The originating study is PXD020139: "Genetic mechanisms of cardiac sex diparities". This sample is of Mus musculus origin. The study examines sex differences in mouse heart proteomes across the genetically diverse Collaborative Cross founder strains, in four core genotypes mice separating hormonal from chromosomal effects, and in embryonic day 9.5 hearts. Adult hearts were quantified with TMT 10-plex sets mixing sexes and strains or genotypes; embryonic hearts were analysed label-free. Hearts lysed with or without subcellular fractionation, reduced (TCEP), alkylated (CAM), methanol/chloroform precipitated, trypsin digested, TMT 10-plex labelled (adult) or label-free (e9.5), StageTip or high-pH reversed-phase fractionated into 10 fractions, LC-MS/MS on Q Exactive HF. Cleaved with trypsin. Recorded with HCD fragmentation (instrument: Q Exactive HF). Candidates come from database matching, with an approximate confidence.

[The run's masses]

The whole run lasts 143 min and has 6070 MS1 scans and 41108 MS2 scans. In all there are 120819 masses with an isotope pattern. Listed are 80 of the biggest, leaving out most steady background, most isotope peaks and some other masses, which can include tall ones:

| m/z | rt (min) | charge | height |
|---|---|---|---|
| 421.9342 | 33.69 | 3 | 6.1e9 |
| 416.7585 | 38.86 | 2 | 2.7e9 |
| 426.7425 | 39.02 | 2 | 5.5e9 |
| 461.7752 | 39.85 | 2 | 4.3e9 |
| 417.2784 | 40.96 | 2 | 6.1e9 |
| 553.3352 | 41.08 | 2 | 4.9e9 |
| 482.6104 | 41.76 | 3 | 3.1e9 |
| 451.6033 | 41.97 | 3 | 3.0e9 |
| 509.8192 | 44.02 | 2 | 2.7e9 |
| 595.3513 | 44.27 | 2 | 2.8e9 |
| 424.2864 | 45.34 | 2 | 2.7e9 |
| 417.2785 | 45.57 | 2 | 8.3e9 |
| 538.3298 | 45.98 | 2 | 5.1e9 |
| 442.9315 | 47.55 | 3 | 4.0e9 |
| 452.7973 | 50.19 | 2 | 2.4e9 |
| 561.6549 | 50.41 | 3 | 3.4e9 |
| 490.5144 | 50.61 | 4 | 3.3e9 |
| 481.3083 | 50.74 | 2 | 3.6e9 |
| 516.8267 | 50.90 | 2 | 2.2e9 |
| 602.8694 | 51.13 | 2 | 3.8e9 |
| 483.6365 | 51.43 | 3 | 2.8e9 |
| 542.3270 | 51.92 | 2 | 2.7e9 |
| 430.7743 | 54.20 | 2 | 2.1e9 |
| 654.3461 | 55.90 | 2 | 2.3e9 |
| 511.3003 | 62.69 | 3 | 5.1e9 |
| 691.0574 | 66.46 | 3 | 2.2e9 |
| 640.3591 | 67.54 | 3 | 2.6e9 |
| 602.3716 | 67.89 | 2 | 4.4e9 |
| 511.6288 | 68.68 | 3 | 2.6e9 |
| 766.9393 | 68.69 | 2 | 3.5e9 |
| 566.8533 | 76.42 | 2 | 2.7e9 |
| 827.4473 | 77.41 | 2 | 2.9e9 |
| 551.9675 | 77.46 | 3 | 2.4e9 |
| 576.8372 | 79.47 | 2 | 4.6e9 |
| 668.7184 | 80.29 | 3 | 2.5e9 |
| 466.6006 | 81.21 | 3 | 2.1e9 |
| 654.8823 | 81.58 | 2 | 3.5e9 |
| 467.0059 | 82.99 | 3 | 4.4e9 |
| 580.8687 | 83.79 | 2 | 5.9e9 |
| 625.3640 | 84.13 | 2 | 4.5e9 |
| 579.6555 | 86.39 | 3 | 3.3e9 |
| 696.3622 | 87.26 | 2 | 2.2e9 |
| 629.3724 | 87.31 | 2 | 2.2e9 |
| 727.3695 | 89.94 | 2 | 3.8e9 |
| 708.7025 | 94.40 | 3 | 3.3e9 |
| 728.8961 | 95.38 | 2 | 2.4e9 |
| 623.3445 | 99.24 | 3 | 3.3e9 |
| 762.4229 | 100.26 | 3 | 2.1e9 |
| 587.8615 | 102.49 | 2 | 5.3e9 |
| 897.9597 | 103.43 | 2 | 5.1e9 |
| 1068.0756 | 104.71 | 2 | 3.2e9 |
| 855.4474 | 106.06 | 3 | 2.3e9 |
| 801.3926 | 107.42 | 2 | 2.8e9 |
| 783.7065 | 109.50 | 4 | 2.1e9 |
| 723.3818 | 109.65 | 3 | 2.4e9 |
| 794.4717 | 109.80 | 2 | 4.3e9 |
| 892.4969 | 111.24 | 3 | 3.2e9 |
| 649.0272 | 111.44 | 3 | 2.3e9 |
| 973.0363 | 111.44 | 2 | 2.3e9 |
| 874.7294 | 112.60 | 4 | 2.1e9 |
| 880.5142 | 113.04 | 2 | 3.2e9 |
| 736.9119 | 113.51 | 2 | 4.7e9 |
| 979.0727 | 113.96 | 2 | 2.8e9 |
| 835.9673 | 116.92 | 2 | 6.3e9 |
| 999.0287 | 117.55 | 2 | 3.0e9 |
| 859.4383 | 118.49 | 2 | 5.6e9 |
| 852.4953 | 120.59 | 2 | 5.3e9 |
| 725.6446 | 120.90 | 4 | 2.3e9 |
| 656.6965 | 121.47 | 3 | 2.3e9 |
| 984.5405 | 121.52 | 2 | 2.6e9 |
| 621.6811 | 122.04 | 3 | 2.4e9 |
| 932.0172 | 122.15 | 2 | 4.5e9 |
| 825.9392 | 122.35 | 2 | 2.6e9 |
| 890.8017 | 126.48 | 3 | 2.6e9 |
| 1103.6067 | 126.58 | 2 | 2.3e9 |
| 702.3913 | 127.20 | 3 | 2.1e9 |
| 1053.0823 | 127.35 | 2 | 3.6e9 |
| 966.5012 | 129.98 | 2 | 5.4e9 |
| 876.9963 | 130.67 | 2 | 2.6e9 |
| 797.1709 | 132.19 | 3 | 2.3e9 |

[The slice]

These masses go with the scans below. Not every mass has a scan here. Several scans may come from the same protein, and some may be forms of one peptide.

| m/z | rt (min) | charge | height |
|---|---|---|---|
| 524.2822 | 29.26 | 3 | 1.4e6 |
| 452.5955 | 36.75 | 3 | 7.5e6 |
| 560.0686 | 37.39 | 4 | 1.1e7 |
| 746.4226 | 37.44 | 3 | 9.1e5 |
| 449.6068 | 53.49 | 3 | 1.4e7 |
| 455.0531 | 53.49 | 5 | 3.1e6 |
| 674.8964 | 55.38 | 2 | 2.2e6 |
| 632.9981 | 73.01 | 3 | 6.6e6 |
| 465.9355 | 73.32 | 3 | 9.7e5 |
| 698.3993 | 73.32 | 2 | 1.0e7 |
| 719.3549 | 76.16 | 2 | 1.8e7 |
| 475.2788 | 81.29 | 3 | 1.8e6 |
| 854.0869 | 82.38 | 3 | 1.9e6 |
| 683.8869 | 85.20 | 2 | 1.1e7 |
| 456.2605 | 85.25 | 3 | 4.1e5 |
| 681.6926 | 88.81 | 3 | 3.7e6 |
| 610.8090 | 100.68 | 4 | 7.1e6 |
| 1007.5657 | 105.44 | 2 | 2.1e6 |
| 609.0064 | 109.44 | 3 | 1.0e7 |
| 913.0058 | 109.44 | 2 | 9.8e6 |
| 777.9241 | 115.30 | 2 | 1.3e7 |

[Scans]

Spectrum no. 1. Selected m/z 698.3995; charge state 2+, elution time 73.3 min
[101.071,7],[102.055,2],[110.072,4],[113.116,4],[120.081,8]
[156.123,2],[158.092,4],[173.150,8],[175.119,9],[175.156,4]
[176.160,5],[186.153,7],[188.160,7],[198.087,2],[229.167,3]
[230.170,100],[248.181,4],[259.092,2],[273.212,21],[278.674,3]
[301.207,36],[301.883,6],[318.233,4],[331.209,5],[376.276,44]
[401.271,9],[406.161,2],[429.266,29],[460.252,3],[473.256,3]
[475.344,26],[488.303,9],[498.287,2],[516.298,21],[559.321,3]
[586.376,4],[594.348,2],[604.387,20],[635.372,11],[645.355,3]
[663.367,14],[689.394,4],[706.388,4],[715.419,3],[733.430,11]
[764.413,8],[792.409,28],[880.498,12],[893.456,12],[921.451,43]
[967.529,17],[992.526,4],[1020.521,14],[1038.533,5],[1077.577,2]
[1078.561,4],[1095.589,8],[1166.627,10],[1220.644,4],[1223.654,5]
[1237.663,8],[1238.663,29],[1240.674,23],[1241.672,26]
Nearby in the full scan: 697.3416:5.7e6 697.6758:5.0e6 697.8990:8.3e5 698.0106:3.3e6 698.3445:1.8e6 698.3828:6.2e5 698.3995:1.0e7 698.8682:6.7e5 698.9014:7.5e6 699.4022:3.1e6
Assigned peaks: 376.276: y1 +K[TMT6plex]; 475.344: y2 +V; 604.387: y3 +E; 733.430: y4 +E; 880.498: y5 +F; 967.529: y6 +S; 1095.589: y7 +Q; 301.207: b1 +[TMT6plex]-A; 429.266: b2 +Q; 516.298: b3 +S; 663.367: b4 +F; 792.409: b5 +E; 921.451: b6 +E; 1020.521: b7 +V; 586.376: y3-H2O; 715.419: y4-H2O; 1077.577: y7-H2O; 1078.561: y7-NH3; 498.287: b3-H2O; 645.355: b4-H2O; 273.212: a1; 401.271: a2; 488.303: a3; 635.372: a4; 764.413: a5; 893.456: a6; 992.526: a7; 689.394: p-H2O^2; 259.092: internal-EE; 406.161: internal-FEE; 101.071: immonium Q; 102.055: immonium E; 120.081: immonium F; 230.170: whole tag
Proposed peptide: [TMT6plex]-AQSFEEVK[TMT6plex]
Probability correct: 99%
Alternative assignments: n/a
From: Cardiomyopathy-associated protein 5 (Cmya5, Q70KF4)

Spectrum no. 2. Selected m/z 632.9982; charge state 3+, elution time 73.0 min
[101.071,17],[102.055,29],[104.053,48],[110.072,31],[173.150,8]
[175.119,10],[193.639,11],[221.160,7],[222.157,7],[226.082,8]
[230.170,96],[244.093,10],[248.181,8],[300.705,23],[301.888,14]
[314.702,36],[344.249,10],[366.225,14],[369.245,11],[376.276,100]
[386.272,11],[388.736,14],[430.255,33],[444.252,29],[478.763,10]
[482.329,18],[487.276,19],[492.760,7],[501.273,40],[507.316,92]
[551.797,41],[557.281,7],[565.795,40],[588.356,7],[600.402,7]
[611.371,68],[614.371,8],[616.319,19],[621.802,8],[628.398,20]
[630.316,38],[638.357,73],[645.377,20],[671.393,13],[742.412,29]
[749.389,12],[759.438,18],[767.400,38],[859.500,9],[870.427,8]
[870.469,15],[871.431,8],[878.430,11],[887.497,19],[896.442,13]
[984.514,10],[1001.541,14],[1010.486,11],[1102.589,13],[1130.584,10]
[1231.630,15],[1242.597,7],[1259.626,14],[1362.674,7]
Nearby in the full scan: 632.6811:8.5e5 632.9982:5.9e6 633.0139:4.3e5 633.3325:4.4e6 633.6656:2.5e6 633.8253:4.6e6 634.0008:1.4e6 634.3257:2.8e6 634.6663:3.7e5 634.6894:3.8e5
Assigned peaks: 376.276: y1 +K[TMT6plex]; 507.316: y2 +M; 638.357: y3 +M; 767.400: y4 +E; 896.442: y5 +E; 1010.486: y6 +N; 386.272: b1 +[TMT6plex]-R; 193.639: b1^2; 628.398: b3 +LE; 314.702: b3^2; 759.438: b4 +M; 887.497: b5 +Q; 444.252: b5^2; 1001.541: b6 +N; 501.273: b6^2; 1130.584: b7 +E; 565.795: b7^2; 1259.626: b8 +E; 630.316: b8^2; 749.389: y4-H2O; 878.430: y5-H2O; 482.329: b2-NH3; 611.371: b3-NH3; 742.412: b4-NH3; 870.469: b5-NH3; 984.514: b6-NH3; 492.760: b6-NH3^2; 557.281: b7-NH3^2; 1242.597: b8-NH3; 621.802: b8-NH3^2; 600.402: a3; 859.500: a5; 1102.589: a7; 1231.630: a8; 226.082: internal-NE-H2O; 244.093: internal-NE; 101.071: immonium Q; 102.055: immonium E; 104.053: immonium M; 230.170: whole tag
Proposed peptide: [TMT6plex]-RLEMQNEEMMK[TMT6plex]
Probability correct: 99%
Alternative assignments: n/a
From: Cardiomyopathy-associated protein 5 (Cmya5, Q70KF4)

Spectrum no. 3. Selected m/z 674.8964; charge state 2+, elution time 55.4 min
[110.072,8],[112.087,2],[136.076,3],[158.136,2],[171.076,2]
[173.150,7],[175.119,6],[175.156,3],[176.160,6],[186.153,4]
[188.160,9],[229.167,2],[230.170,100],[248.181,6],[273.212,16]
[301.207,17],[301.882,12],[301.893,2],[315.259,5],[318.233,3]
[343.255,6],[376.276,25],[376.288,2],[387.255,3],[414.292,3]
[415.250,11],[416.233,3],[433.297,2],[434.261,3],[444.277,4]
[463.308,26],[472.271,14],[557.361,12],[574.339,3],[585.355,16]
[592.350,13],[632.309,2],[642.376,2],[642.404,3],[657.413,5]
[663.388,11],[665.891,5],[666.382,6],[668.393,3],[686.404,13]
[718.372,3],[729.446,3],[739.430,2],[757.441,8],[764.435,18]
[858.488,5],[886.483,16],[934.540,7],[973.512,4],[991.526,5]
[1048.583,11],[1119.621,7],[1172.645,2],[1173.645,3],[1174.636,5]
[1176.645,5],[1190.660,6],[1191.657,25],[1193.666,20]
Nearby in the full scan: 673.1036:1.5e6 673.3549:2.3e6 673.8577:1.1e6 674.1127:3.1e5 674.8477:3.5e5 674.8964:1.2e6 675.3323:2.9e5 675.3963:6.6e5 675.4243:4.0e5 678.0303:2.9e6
Assigned peaks: 376.276: y1 +K[TMT6plex]; 463.308: y2 +S; 592.350: y3 +E; 663.388: y4 +A; 764.435: y5 +T; 934.540: y7 +GL; 1048.583: y8 +N; 301.207: b1 +[TMT6plex]-A; 415.250: b2 +N; 472.271: b3 +G; 585.355: b4 +L; 686.404: b5 +T; 757.441: b6 +A; 886.483: b7 +E; 973.512: b8 +S; 574.339: y3-H2O; 668.393: b5-H2O; 739.430: b6-H2O; 273.212: a1; 387.255: a2; 444.277: a3; 557.361: a4; 729.446: a6; 858.488: a7; 665.891: p-H2O^2; 666.382: p-NH3^2; 230.170: whole tag
Proposed peptide: [TMT6plex]-ANGLTAESK[TMT6plex]
Probability correct: 99%
Alternative assignments: n/a
From: SUN domain-containing protein 2 (Sun2, Q8BJS4)

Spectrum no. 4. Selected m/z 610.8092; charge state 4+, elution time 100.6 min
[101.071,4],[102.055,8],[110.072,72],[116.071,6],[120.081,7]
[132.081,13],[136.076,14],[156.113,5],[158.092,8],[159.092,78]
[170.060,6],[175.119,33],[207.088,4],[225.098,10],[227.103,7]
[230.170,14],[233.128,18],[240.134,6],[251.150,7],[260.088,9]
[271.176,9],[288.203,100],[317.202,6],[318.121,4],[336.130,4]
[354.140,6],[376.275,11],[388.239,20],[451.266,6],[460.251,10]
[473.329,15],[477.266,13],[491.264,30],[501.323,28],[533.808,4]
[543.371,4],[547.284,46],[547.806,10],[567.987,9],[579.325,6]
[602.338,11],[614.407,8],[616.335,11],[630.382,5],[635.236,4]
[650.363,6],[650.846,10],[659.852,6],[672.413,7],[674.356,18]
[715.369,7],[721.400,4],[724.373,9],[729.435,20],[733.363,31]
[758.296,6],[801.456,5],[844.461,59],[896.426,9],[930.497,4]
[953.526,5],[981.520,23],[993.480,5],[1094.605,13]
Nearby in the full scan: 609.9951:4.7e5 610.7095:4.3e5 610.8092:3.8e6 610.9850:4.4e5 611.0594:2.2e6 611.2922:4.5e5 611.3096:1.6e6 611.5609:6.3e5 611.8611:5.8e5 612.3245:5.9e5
Assigned peaks: 175.119: y1 +R; 288.203: y2 +L; 460.251: y4 +GD; 547.284: y5 +S; 733.363: y6 +W; 896.426: y7 +Y; 993.480: y8 +P; 317.202: b1 +[TMT6plex]-S; 388.239: b2 +A; 501.323: b3 +L; 614.407: b4 +L; 729.435: b5 +D; 844.461: b6 +D; 981.520: b7 +H; 491.264: b7^2; 1094.605: b8 +L; 547.806: b8^2; 616.335: b9^2 +H; 659.852: b10^2 +S; 724.373: b11^2 +E; 158.092: y1-NH3; 271.176: y2-NH3; 650.846: b10-H2O^2; 715.369: b11-H2O^2; 473.329: a3; 953.526: a7; 207.088: internal-HS-H2O; 225.098: internal-HS; 227.103: internal-EP; 251.150: internal-HL; 260.088: internal-SGD; 336.130: internal-HSE-H2O; 354.140: internal-HSE; 102.055: immonium E; 110.072: immonium H; 136.076: immonium Y; 159.092: immonium W; 230.170: whole tag
Proposed peptide: [TMT6plex]-SALLDDHLHSEPYWSGDLR
Probability correct: 99%
Alternative assignments: n/a
From: SUN domain-containing protein 2 (Sun2, Q8BJS4)

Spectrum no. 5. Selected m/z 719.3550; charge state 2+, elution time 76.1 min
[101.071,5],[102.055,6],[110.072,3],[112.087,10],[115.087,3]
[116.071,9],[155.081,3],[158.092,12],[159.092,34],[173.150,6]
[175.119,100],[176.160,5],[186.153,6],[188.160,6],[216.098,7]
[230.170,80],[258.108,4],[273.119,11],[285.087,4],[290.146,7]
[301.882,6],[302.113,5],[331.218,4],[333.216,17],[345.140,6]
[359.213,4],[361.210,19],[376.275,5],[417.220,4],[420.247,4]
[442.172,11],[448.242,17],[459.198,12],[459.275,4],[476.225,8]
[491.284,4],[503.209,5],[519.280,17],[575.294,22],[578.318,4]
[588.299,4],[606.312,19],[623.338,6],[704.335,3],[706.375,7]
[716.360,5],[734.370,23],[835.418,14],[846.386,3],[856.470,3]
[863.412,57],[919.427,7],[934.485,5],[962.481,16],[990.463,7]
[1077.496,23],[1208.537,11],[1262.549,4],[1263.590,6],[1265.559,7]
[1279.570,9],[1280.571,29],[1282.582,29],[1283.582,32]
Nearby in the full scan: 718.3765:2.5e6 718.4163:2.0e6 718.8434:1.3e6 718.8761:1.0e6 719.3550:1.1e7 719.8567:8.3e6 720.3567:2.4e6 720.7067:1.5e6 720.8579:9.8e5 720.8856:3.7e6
Assigned peaks: 175.119: y1 +R; 290.146: y2 +D; 476.225: y3 +W; 575.294: y4 +V; 704.335: y5 +E; 919.427: y7 +SQ; 990.463: y8 +A; 1077.496: y9 +S; 361.210: b1 +[TMT6plex]-M; 448.242: b2 +S; 519.280: b3 +A; 606.312: b4 +S; 734.370: b5 +Q; 863.412: b6 +E; 962.481: b7 +V; 1263.590: b9 +WD; 158.092: y1-NH3; 273.119: y2-NH3; 459.198: y3-NH3; 588.299: b4-H2O; 716.360: b5-H2O; 846.386: b6-NH3; 333.216: a1; 420.247: a2; 491.284: a3; 578.318: a4; 706.375: a5; 835.418: a6; 934.485: a7; 216.098: internal-SQ; 258.108: internal-QE; 302.113: internal-WD; 345.140: internal-SQE; 101.071: immonium Q; 102.055: immonium E; 112.087: immonium R-NH3; 159.092: immonium W; 230.170: whole tag
Proposed peptide: [TMT6plex]-MSASQEVWDR
Probability correct: 99%
Alternative assignments: n/a
From: Cardiomyopathy-associated protein 5 (Cmya5, Q70KF4)

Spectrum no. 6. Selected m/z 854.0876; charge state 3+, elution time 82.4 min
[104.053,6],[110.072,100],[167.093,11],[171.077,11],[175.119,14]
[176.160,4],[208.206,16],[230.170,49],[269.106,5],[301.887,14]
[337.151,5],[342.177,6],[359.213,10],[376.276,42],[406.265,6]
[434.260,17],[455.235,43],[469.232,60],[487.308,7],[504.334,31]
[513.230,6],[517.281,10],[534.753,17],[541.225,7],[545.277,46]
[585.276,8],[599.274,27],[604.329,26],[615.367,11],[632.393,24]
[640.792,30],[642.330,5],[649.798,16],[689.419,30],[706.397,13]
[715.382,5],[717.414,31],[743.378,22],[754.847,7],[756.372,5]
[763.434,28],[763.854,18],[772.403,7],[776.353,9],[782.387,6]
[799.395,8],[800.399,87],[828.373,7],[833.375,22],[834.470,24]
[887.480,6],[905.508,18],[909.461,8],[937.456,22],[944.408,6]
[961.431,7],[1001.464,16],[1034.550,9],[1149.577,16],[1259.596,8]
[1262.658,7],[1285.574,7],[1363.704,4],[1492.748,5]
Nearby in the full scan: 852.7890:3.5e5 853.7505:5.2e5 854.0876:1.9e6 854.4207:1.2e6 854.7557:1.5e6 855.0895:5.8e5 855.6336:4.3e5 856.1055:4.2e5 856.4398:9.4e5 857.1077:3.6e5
Assigned peaks: 376.276: y1 +K[TMT6plex]; 504.334: y2 +Q; 632.393: y3 +Q; 763.434: y4 +M; 834.470: y5 +A; 905.508: y6 +A; 1034.550: y7 +E; 1149.577: y8 +D; 1262.658: y9 +L; 1363.704: y10 +T; 1492.748: y11 +E; 359.213: b1 +[TMT6plex]-E; 545.277: b3 +GE; 642.330: b4 +P; 743.378: b5 +T; 800.399: b6 +G; 937.456: b7 +H; 469.232: b7^2; 534.753: b8^2 +M; 599.274: b9^2 +E; 649.798: b10^2 +T; 763.854: b12^2 +LD; 828.373: b13^2 +E; 487.308: y2-NH3; 615.367: y3-NH3; 782.387: b6-H2O; 640.792: b10-H2O^2; 754.847: b12-H2O^2; 517.281: a3; 715.382: a5; 772.403: a6; 909.461: a7; 269.106: internal-HM; 104.053: immonium M; 110.072: immonium H; 230.170: whole tag
Proposed peptide: [TMT6plex]-EGEPTGHMETLDEAAMQQK[TMT6plex]
Probability correct: 99%
Alternative assignments: n/a
From: Cardiomyopathy-associated protein 5 (Cmya5, Q70KF4)

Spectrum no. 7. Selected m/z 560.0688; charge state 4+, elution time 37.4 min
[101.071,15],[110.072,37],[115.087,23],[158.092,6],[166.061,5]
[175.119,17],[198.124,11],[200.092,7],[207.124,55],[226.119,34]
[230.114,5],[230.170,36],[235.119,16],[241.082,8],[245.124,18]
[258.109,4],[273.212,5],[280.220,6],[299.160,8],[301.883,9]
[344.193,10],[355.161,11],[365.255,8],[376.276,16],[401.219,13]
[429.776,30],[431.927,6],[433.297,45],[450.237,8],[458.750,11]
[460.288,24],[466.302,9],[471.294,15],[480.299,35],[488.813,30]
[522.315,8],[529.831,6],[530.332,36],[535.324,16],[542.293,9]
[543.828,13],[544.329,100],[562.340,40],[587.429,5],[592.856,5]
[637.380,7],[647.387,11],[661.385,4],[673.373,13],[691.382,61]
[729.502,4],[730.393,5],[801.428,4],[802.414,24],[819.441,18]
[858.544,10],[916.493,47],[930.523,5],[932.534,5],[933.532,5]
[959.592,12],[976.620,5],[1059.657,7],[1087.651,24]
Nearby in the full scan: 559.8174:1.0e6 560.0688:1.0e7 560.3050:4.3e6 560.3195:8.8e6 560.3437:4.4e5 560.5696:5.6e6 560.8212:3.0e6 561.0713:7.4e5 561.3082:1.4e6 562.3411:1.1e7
Assigned peaks: 376.276: y1 +K[TMT6plex]; 433.297: y2 +G; 562.340: y3 +E; 691.382: y4 +E; 819.441: y5 +Q; 916.493: y6 +P; 458.750: y6^2; 587.429: b1 +[TMT6plex]-K[TMT6plex]; 729.502: b3 +AA; 365.255: b3^2; 858.544: b4 +E; 429.776: b4^2; 959.592: b5 +T; 480.299: b5^2; 1087.651: b6 +Q; 544.329: b6^2; 592.856: b7^2 +P; 661.385: b8^2 +H; 673.373: y4-H2O; 801.428: y5-H2O; 802.414: y5-NH3; 401.219: y5-H2O^2; 450.237: y6-NH3^2; 471.294: b5-H2O^2; 535.324: b6-H2O^2; 1059.657: a6; 198.124: internal-QP-CO; 207.124: internal-PH-CO; 226.119: internal-QP; 230.114: internal-TQ; 235.119: internal-PH; 258.109: internal-QE; 355.161: internal-PQE; 101.071: immonium Q; 110.072: immonium H; 230.170: whole tag
Proposed peptide: [TMT6plex]-K[TMT6plex]AAETQPHPQEEGK[TMT6plex]
Probability correct: 99%
Alternative assignments: n/a
From: Cardiomyopathy-associated protein 5 (Cmya5, Q70KF4)

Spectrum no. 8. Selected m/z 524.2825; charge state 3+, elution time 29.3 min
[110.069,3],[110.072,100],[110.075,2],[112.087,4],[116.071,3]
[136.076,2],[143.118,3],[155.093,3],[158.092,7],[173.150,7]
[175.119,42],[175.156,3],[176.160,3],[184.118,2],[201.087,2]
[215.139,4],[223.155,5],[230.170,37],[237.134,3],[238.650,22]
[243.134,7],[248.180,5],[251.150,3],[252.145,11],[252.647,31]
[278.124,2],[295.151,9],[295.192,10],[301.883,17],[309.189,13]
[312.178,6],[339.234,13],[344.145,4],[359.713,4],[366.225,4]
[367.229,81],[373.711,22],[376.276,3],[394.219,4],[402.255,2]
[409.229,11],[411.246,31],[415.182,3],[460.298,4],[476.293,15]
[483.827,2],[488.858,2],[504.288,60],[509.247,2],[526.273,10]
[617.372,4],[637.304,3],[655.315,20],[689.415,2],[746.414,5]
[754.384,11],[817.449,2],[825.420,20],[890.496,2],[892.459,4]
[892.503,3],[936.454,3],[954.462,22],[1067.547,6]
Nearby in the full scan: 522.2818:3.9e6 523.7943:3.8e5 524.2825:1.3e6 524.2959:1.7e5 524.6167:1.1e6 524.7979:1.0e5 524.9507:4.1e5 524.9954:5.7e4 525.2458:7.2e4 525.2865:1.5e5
Assigned peaks: 175.119: y1 +R; 312.178: y2 +H; 411.246: y3 +V; 526.273: y4 +D; 655.315: y5 +E; 754.384: y6 +V; 825.420: y7 +A; 954.462: y8 +E; 1067.547: y9 +L; 367.229: b1 +[TMT6plex]-H; 184.118: b1^2; 504.288: b2 +H; 252.647: b2^2; 617.372: b3 +L; 309.189: b3^2; 746.414: b4 +E; 373.711: b4^2; 817.449: b5 +A; 409.229: b5^2; 158.092: y1-NH3; 295.151: y2-NH3; 394.219: y3-NH3; 509.247: y4-NH3; 637.304: y5-H2O; 936.454: y8-H2O; 339.234: a1; 476.293: a2; 201.087: internal-EA; 215.139: internal-LE-CO; 223.155: internal-HL-CO; 237.134: internal-VH; 243.134: internal-LE; 251.150: internal-HL; 344.145: internal-VED; 415.182: internal-AVED; 110.072: immonium H; 112.087: immonium R-NH3; 230.170: whole tag
Proposed peptide: [TMT6plex]-HHLEAVEDVHR
Probability correct: 99%
Alternative assignments: n/a
From: Cardiomyopathy-associated protein 5 (Cmya5, Q70KF4)

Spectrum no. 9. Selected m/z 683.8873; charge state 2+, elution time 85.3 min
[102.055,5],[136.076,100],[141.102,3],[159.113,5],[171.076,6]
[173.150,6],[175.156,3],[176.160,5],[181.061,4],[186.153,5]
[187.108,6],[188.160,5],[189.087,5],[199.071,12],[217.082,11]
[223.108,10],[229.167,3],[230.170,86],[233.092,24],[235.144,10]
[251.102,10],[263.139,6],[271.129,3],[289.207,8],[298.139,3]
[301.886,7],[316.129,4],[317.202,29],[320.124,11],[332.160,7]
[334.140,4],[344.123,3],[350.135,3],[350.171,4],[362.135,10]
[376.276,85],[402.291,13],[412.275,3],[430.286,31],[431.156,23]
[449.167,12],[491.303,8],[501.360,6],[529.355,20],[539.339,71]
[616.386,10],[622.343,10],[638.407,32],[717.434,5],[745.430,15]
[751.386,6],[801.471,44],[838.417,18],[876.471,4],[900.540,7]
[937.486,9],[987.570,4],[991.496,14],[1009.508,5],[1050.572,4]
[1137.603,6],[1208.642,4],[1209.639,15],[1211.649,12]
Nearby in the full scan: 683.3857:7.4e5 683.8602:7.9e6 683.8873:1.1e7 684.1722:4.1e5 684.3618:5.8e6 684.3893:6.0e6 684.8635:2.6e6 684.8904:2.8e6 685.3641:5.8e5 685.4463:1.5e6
Assigned peaks: 376.276: y1 +K[TMT6plex]; 491.303: y2 +D; 622.343: y3 +M; 751.386: y4 +E; 838.417: y5 +S; 937.486: y6 +V; 1050.572: y7 +L; 317.202: b1 +[TMT6plex]-S; 430.286: b2 +L; 529.355: b3 +V; 616.386: b4 +S; 745.430: b5 +E; 876.471: b6 +M; 991.496: b7 +D; 412.275: b2-H2O; 289.207: a1; 402.291: a2; 501.360: a3; 717.434: a5; 102.055: immonium E; 230.170: whole tag
Proposed peptide: [TMT6plex]-SLVSEMDK[TMT6plex]
Probability correct: 99%
Alternative assignments: n/a
From: Cardiomyopathy-associated protein 5 (Cmya5, Q70KF4)

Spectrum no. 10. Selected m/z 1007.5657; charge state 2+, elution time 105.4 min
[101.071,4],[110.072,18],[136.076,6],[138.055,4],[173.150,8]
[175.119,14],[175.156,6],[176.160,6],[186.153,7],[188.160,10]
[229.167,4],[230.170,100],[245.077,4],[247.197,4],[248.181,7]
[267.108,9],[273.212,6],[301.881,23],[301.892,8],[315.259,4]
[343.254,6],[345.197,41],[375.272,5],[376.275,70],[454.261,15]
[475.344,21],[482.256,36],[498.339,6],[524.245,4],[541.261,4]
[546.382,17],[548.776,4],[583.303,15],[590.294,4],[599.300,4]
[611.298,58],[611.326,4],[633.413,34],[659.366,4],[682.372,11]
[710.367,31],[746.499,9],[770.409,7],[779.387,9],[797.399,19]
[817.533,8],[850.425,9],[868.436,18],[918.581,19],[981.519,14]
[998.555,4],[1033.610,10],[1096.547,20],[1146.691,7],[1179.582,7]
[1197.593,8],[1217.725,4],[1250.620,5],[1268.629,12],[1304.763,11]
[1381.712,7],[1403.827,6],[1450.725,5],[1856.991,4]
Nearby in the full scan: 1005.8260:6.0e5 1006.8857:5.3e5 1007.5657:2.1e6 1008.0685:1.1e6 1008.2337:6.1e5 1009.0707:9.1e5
Assigned peaks: 376.275: y1 +K[TMT6plex]; 475.344: y2 +V; 546.382: y3 +A; 633.413: y4 +S; 746.499: y5 +I; 817.533: y6 +A; 918.581: y7 +T; 1033.610: y8 +D; 1146.691: y9 +L; 1217.725: y10 +A; 1304.763: y11 +S; 1403.827: y12 +V; 345.197: b1 +[TMT6plex]-D; 482.256: b2 +H; 611.298: b3 +E; 710.367: b4 +V; 797.399: b5 +S; 868.436: b6 +A; 981.519: b7 +L; 1096.547: b8 +D; 548.776: b8^2; 1197.593: b9 +T; 599.300: b9^2; 1268.629: b10 +A; 1381.712: b11 +I; 779.387: b5-H2O; 850.425: b6-H2O; 1179.582: b9-H2O; 590.294: b9-H2O^2; 1250.620: b10-H2O; 1450.725: b12-H2O; 454.261: a2; 583.303: a3; 682.372: a4; 998.555: p-H2O^2; 267.108: internal-HE; 110.072: immonium H; 230.170: whole tag
Proposed peptide: [TMT6plex]-DHEVSALDTAISAVK[TMT6plex]
Probability correct: 99%
Alternative assignments: n/a
From: Cardiomyopathy-associated protein 5 (Cmya5, Q70KF4)

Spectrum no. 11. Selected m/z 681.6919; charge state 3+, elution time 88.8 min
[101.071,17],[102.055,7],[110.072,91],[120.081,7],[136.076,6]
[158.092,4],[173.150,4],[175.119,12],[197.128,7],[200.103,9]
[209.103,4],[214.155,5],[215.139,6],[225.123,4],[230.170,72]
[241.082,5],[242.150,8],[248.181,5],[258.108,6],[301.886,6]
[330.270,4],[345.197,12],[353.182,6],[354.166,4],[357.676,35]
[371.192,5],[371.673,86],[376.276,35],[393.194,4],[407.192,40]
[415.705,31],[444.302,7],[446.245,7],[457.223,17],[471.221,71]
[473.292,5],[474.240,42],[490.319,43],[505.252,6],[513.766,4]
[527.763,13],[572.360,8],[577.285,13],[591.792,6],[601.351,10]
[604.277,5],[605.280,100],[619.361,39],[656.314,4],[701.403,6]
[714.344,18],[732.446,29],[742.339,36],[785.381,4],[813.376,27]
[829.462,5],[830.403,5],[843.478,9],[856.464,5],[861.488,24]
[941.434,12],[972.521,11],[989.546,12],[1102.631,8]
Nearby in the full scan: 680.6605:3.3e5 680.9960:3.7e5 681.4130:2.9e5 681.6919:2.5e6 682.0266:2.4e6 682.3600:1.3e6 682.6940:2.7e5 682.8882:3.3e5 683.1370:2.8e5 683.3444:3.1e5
Assigned peaks: 376.276: y1 +K[TMT6plex]; 490.319: y2 +N; 619.361: y3 +E; 732.446: y4 +L; 861.488: y5 +E; 989.546: y6 +Q; 1102.631: y7 +L; 345.197: b1 +[TMT6plex]-D; 474.240: b2 +E; 605.280: b3 +M; 742.339: b4 +H; 371.673: b4^2; 813.376: b5 +A; 407.192: b5^2; 941.434: b6 +Q; 471.221: b6^2; 527.763: b7^2 +L; 591.792: b8^2 +Q; 656.314: b9^2 +E; 473.292: y2-NH3; 601.351: y3-H2O; 843.478: y5-H2O; 972.521: y6-NH3; 446.245: a2; 577.285: a3; 714.344: a4; 785.381: a5; 200.103: internal-AQ; 209.103: internal-HA; 214.155: internal-QL-CO; 242.150: internal-QL; 258.108: internal-QE; 353.182: internal-LQE-H2O; 371.192: internal-LQE; 101.071: immonium Q; 102.055: immonium E; 110.072: immonium H; 230.170: whole tag
Proposed peptide: [TMT6plex]-DEMHAQLQELENK[TMT6plex]
Probability correct: 99%
Alternative assignments: n/a
From: SUN domain-containing protein 2 (Sun2, Q8BJS4)

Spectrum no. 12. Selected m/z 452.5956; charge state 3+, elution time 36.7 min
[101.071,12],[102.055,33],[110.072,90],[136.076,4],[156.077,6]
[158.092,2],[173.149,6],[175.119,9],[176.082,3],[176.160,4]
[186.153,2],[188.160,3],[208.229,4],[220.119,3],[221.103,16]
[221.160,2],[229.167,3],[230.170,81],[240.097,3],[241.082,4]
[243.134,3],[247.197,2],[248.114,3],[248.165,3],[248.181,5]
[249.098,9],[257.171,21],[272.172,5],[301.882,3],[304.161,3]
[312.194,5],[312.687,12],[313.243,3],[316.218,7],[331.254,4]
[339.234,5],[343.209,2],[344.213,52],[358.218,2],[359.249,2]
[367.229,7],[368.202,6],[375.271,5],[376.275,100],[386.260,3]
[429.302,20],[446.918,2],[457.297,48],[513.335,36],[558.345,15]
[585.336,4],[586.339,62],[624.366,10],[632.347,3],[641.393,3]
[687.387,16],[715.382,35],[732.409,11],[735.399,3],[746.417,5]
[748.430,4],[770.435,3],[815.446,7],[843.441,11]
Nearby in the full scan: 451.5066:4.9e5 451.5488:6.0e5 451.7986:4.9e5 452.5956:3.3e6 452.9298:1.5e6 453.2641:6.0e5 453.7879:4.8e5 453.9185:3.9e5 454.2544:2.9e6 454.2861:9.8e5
Assigned peaks: 376.275: y1 +K[TMT6plex]; 513.335: y2 +H; 257.171: y2^2; 641.393: y3 +Q; 770.435: y4 +E; 344.213: b1 +[TMT6plex]-N; 457.297: b2 +L; 586.339: b3 +E; 715.382: b4 +E; 843.441: b5 +Q; 359.249: y1-NH3; 624.366: y3-NH3; 312.687: y3-NH3^2; 316.218: a1; 429.302: a2; 558.345: a3; 687.387: a4; 815.446: a5; 446.918: p-NH3^3; 243.134: internal-LE; 101.071: immonium Q; 102.055: immonium E; 110.072: immonium H; 230.170: whole tag
Proposed peptide: [TMT6plex]-NLEEQHK[TMT6plex]
Probability correct: 99%
Alternative assignments: n/a
From: Cardiomyopathy-associated protein 5 (Cmya5, Q70KF4)

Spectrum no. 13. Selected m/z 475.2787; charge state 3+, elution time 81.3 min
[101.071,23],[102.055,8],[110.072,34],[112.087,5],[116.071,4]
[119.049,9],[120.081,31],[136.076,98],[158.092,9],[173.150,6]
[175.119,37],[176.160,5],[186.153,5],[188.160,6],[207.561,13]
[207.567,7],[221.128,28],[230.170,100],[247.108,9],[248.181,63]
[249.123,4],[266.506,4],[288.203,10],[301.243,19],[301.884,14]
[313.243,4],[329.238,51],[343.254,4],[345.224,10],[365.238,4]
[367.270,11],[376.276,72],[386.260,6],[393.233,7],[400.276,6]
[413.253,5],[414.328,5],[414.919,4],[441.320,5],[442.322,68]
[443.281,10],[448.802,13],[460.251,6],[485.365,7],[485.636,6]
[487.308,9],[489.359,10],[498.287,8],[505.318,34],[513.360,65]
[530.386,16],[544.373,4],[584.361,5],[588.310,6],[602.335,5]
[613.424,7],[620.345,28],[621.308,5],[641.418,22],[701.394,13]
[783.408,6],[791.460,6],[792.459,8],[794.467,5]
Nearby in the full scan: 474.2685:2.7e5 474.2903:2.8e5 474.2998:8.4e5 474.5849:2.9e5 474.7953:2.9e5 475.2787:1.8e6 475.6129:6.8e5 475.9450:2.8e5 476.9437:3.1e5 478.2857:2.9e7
Assigned peaks: 376.276: y1 +K[TMT6plex]; 505.318: y2 +E; 620.345: y3 +D; 783.408: y4 +Y; 329.238: b1 +[TMT6plex]-V; 442.322: b2 +L; 513.360: b3 +A; 641.418: b4 +Q; 487.308: y2-H2O; 602.335: y3-H2O; 301.243: a1; 414.328: a2; 485.365: a3; 613.424: a4; 101.071: immonium Q; 102.055: immonium E; 136.076: immonium Y; 230.170: whole tag
Proposed peptide: [TMT6plex]-VLAQYDEK[TMT6plex]
Probability correct: 99%
Alternative assignments: n/a
From: Cardiomyopathy-associated protein 5 (Cmya5, Q70KF4)

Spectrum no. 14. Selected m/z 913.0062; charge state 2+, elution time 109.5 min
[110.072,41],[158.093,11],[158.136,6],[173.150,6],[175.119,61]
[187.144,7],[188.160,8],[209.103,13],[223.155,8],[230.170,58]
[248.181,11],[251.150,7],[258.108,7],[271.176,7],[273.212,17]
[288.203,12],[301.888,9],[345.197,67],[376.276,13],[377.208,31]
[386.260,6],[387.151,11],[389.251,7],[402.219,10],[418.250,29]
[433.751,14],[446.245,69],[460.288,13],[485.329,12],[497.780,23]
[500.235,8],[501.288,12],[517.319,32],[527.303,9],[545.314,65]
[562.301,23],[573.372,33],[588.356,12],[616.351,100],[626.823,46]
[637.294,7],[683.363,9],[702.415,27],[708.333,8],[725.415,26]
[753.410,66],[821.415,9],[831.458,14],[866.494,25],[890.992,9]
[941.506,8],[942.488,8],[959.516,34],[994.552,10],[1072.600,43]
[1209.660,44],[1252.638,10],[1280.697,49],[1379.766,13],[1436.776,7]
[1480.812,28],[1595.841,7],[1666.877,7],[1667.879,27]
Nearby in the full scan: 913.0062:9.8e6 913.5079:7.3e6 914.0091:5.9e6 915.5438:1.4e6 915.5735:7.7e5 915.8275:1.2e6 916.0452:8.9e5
Assigned peaks: 175.119: y1 +R; 288.203: y2 +L; 389.251: y3 +T; 460.288: y4 +A; 573.372: y5 +L; 702.415: y6 +E; 831.458: y7 +E; 959.516: y8 +Q; 1072.600: y9 +I; 1209.660: y10 +H; 1280.697: y11 +A; 1379.766: y12 +V; 1480.812: y13 +T; 345.197: b1 +[TMT6plex]-D; 446.245: b2 +T; 545.314: b3 +V; 616.351: b4 +A; 753.410: b5 +H; 866.494: b6 +I; 994.552: b7 +Q; 497.780: b7^2; 562.301: b8^2 +E; 1252.638: b9 +E; 626.823: b9^2; 683.363: b10^2 +L; 158.093: y1-NH3; 271.176: y2-NH3; 941.506: y8-H2O; 942.488: y8-NH3; 527.303: b3-H2O; 418.250: a2; 517.319: a3; 588.356: a4; 725.415: a5; 209.103: internal-AH; 223.155: internal-HI-CO; 251.150: internal-HI; 258.108: internal-QE; 387.151: internal-QEE; 500.235: internal-IQEE; 110.072: immonium H; 230.170: whole tag
Proposed peptide: [TMT6plex]-DTVAHIQEELATLR
Probability correct: 99%
Alternative assignments: n/a
From: SUN domain-containing protein 2 (Sun2, Q8BJS4)

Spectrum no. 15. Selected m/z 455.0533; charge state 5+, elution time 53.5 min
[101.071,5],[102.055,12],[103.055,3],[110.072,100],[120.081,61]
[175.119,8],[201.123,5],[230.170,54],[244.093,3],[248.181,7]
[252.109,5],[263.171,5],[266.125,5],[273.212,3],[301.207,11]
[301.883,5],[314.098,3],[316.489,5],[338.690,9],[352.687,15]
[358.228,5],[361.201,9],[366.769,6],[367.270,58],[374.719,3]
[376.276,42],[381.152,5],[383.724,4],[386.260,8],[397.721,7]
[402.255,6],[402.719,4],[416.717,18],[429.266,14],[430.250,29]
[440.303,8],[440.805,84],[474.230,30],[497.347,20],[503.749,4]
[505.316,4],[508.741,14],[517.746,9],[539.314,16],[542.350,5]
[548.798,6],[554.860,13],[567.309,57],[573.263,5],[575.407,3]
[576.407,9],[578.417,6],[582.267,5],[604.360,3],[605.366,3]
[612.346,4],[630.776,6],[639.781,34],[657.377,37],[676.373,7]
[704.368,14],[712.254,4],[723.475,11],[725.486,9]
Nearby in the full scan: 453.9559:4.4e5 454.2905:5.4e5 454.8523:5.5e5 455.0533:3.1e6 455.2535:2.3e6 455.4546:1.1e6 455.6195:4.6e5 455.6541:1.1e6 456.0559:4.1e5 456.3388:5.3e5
Assigned peaks: 376.276: y1 +K[TMT6plex]; 367.270: y2^2 +K[TMT6plex]; 440.805: y3^2 +F; 497.347: y4^2 +L; 554.860: y5^2 +D; 301.207: b1 +[TMT6plex]-A; 430.250: b2 +E; 567.309: b3 +H; 704.368: b4 +H; 352.687: b4^2; 416.717: b5^2 +Q; 474.230: b6^2 +D; 316.489: b6^3; 517.746: b7^2 +S; 582.267: b8^2 +E; 639.781: b9^2 +D; 508.741: b7-H2O^2; 573.263: b8-H2O^2; 630.776: b9-H2O^2; 273.212: a1; 402.255: a2; 539.314: a3; 676.373: a4; 244.093: internal-QD; 266.125: internal-HQ; 381.152: internal-HQD; 101.071: immonium Q; 102.055: immonium E; 110.072: immonium H; 120.081: immonium F; 230.170: whole tag
Proposed peptide: [TMT6plex]-AEHHQDSEDLFK[TMT6plex]K[TMT6plex]
Probability correct: 99%
Alternative assignments: n/a
From: SUN domain-containing protein 2 (Sun2, Q8BJS4)

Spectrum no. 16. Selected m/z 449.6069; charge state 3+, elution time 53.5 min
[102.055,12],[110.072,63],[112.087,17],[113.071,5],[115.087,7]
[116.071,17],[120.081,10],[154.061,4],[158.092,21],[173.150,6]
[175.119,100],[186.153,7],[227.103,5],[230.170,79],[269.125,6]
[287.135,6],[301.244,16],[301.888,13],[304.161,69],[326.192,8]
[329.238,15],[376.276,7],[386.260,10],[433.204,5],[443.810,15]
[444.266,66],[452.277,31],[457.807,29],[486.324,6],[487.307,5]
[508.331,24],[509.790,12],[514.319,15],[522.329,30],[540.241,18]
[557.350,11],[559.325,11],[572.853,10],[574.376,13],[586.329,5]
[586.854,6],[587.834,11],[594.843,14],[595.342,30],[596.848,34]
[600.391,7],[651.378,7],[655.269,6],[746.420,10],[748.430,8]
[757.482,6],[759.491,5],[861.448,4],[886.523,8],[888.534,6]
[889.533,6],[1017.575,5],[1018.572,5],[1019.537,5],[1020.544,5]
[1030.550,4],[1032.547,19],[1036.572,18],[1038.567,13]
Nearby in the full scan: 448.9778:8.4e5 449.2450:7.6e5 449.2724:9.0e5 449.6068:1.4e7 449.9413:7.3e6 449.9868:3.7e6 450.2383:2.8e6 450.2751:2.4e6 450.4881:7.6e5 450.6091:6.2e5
Assigned peaks: 175.119: y1 +R; 304.161: y2 +E; 433.204: y3 +E; 452.277: y5^2 +LK[TMT6plex]; 1018.572: y6 +D; 509.790: y6^2; 329.238: b1 +[TMT6plex]-V; 444.266: b2 +D; 557.350: b3 +L; 457.807: b4^2 +K[TMT6plex]; 522.329: b5^2 +E; 586.854: b6^2 +E; 158.092: y1-NH3; 287.135: y2-NH3; 886.523: y5-NH3; 301.244: a1; 487.307: internal-K[TMT6plex]E; 600.391: internal-LK[TMT6plex]E; 102.055: immonium E; 112.087: immonium R-NH3; 230.170: whole tag
Proposed peptide: [TMT6plex]-VDLK[TMT6plex]EER
Probability correct: 99%
Alternative assignments: n/a
From: Cardiomyopathy-associated protein 5 (Cmya5, Q70KF4)
Likely co-fragmented peptide: [TMT6plex]-VGQHLQLHDSYDR (4+, m/z 449.99): 386.260: b2; 514.319: b3; 540.241: y4; 651.378: b4; 655.269: y5

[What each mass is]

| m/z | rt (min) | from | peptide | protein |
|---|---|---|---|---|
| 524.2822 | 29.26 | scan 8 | [TMT6plex]-HHLEAVEDVHR | Cmya5 |
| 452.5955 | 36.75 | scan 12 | [TMT6plex]-NLEEQHK[TMT6plex] | Cmya5 |
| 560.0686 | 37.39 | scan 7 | [TMT6plex]-K[TMT6plex]AAETQPHPQEEGK[TMT6plex] | Cmya5 |
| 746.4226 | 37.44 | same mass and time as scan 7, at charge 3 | [TMT6plex]-K[TMT6plex]AAETQPHPQEEGK[TMT6plex] | Cmya5 |
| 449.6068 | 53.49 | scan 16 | [TMT6plex]-VDLK[TMT6plex]EER | Cmya5 |
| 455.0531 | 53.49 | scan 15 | [TMT6plex]-AEHHQDSEDLFK[TMT6plex]K[TMT6plex] | Sun2 |
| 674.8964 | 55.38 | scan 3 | [TMT6plex]-ANGLTAESK[TMT6plex] | Sun2 |
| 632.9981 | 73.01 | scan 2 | [TMT6plex]-RLEMQNEEMMK[TMT6plex] | Cmya5 |
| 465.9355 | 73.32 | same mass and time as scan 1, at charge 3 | [TMT6plex]-AQSFEEVK[TMT6plex] | Cmya5 |
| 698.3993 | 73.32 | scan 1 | [TMT6plex]-AQSFEEVK[TMT6plex] | Cmya5 |
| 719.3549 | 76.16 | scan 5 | [TMT6plex]-MSASQEVWDR | Cmya5 |
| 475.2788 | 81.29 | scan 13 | [TMT6plex]-VLAQYDEK[TMT6plex] | Cmya5 |
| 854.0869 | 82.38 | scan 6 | [TMT6plex]-EGEPTGHMETLDEAAMQQK[TMT6plex] | Cmya5 |
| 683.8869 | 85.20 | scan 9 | [TMT6plex]-SLVSEMDK[TMT6plex] | Cmya5 |
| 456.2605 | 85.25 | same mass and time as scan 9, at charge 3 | [TMT6plex]-SLVSEMDK[TMT6plex] | Cmya5 |
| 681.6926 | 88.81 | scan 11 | [TMT6plex]-DEMHAQLQELENK[TMT6plex] | Sun2 |
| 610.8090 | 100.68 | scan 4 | [TMT6plex]-SALLDDHLHSEPYWSGDLR | Sun2 |
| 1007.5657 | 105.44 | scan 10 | [TMT6plex]-DHEVSALDTAISAVK[TMT6plex] | Cmya5 |
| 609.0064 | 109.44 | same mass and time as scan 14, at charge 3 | [TMT6plex]-DTVAHIQEELATLR | Sun2 |
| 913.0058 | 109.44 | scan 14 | [TMT6plex]-DTVAHIQEELATLR | Sun2 |
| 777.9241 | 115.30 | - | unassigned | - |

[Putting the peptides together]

- Scans 1, 2, 5, 6, 7, 8, 9, 10, 12, 13 and 16: 11 peptides of Cardiomyopathy-associated protein 5 (Cmya5, Q70KF4). These scans cover residues 2385-2398, 2438-2444, 2547-2557, 2971-2977, 2982-3000, 3147-3156, 3188-3195, 3202-3216, 3257-3267 and 3269-3284 of its 3739 residues.
- Scans 3, 4, 11, 14 and 15: 5 peptides of SUN domain-containing protein 2 (Sun2, Q8BJS4). These scans cover residues 92-110, 125-133, 364-390 and 493-505 of its 731 residues.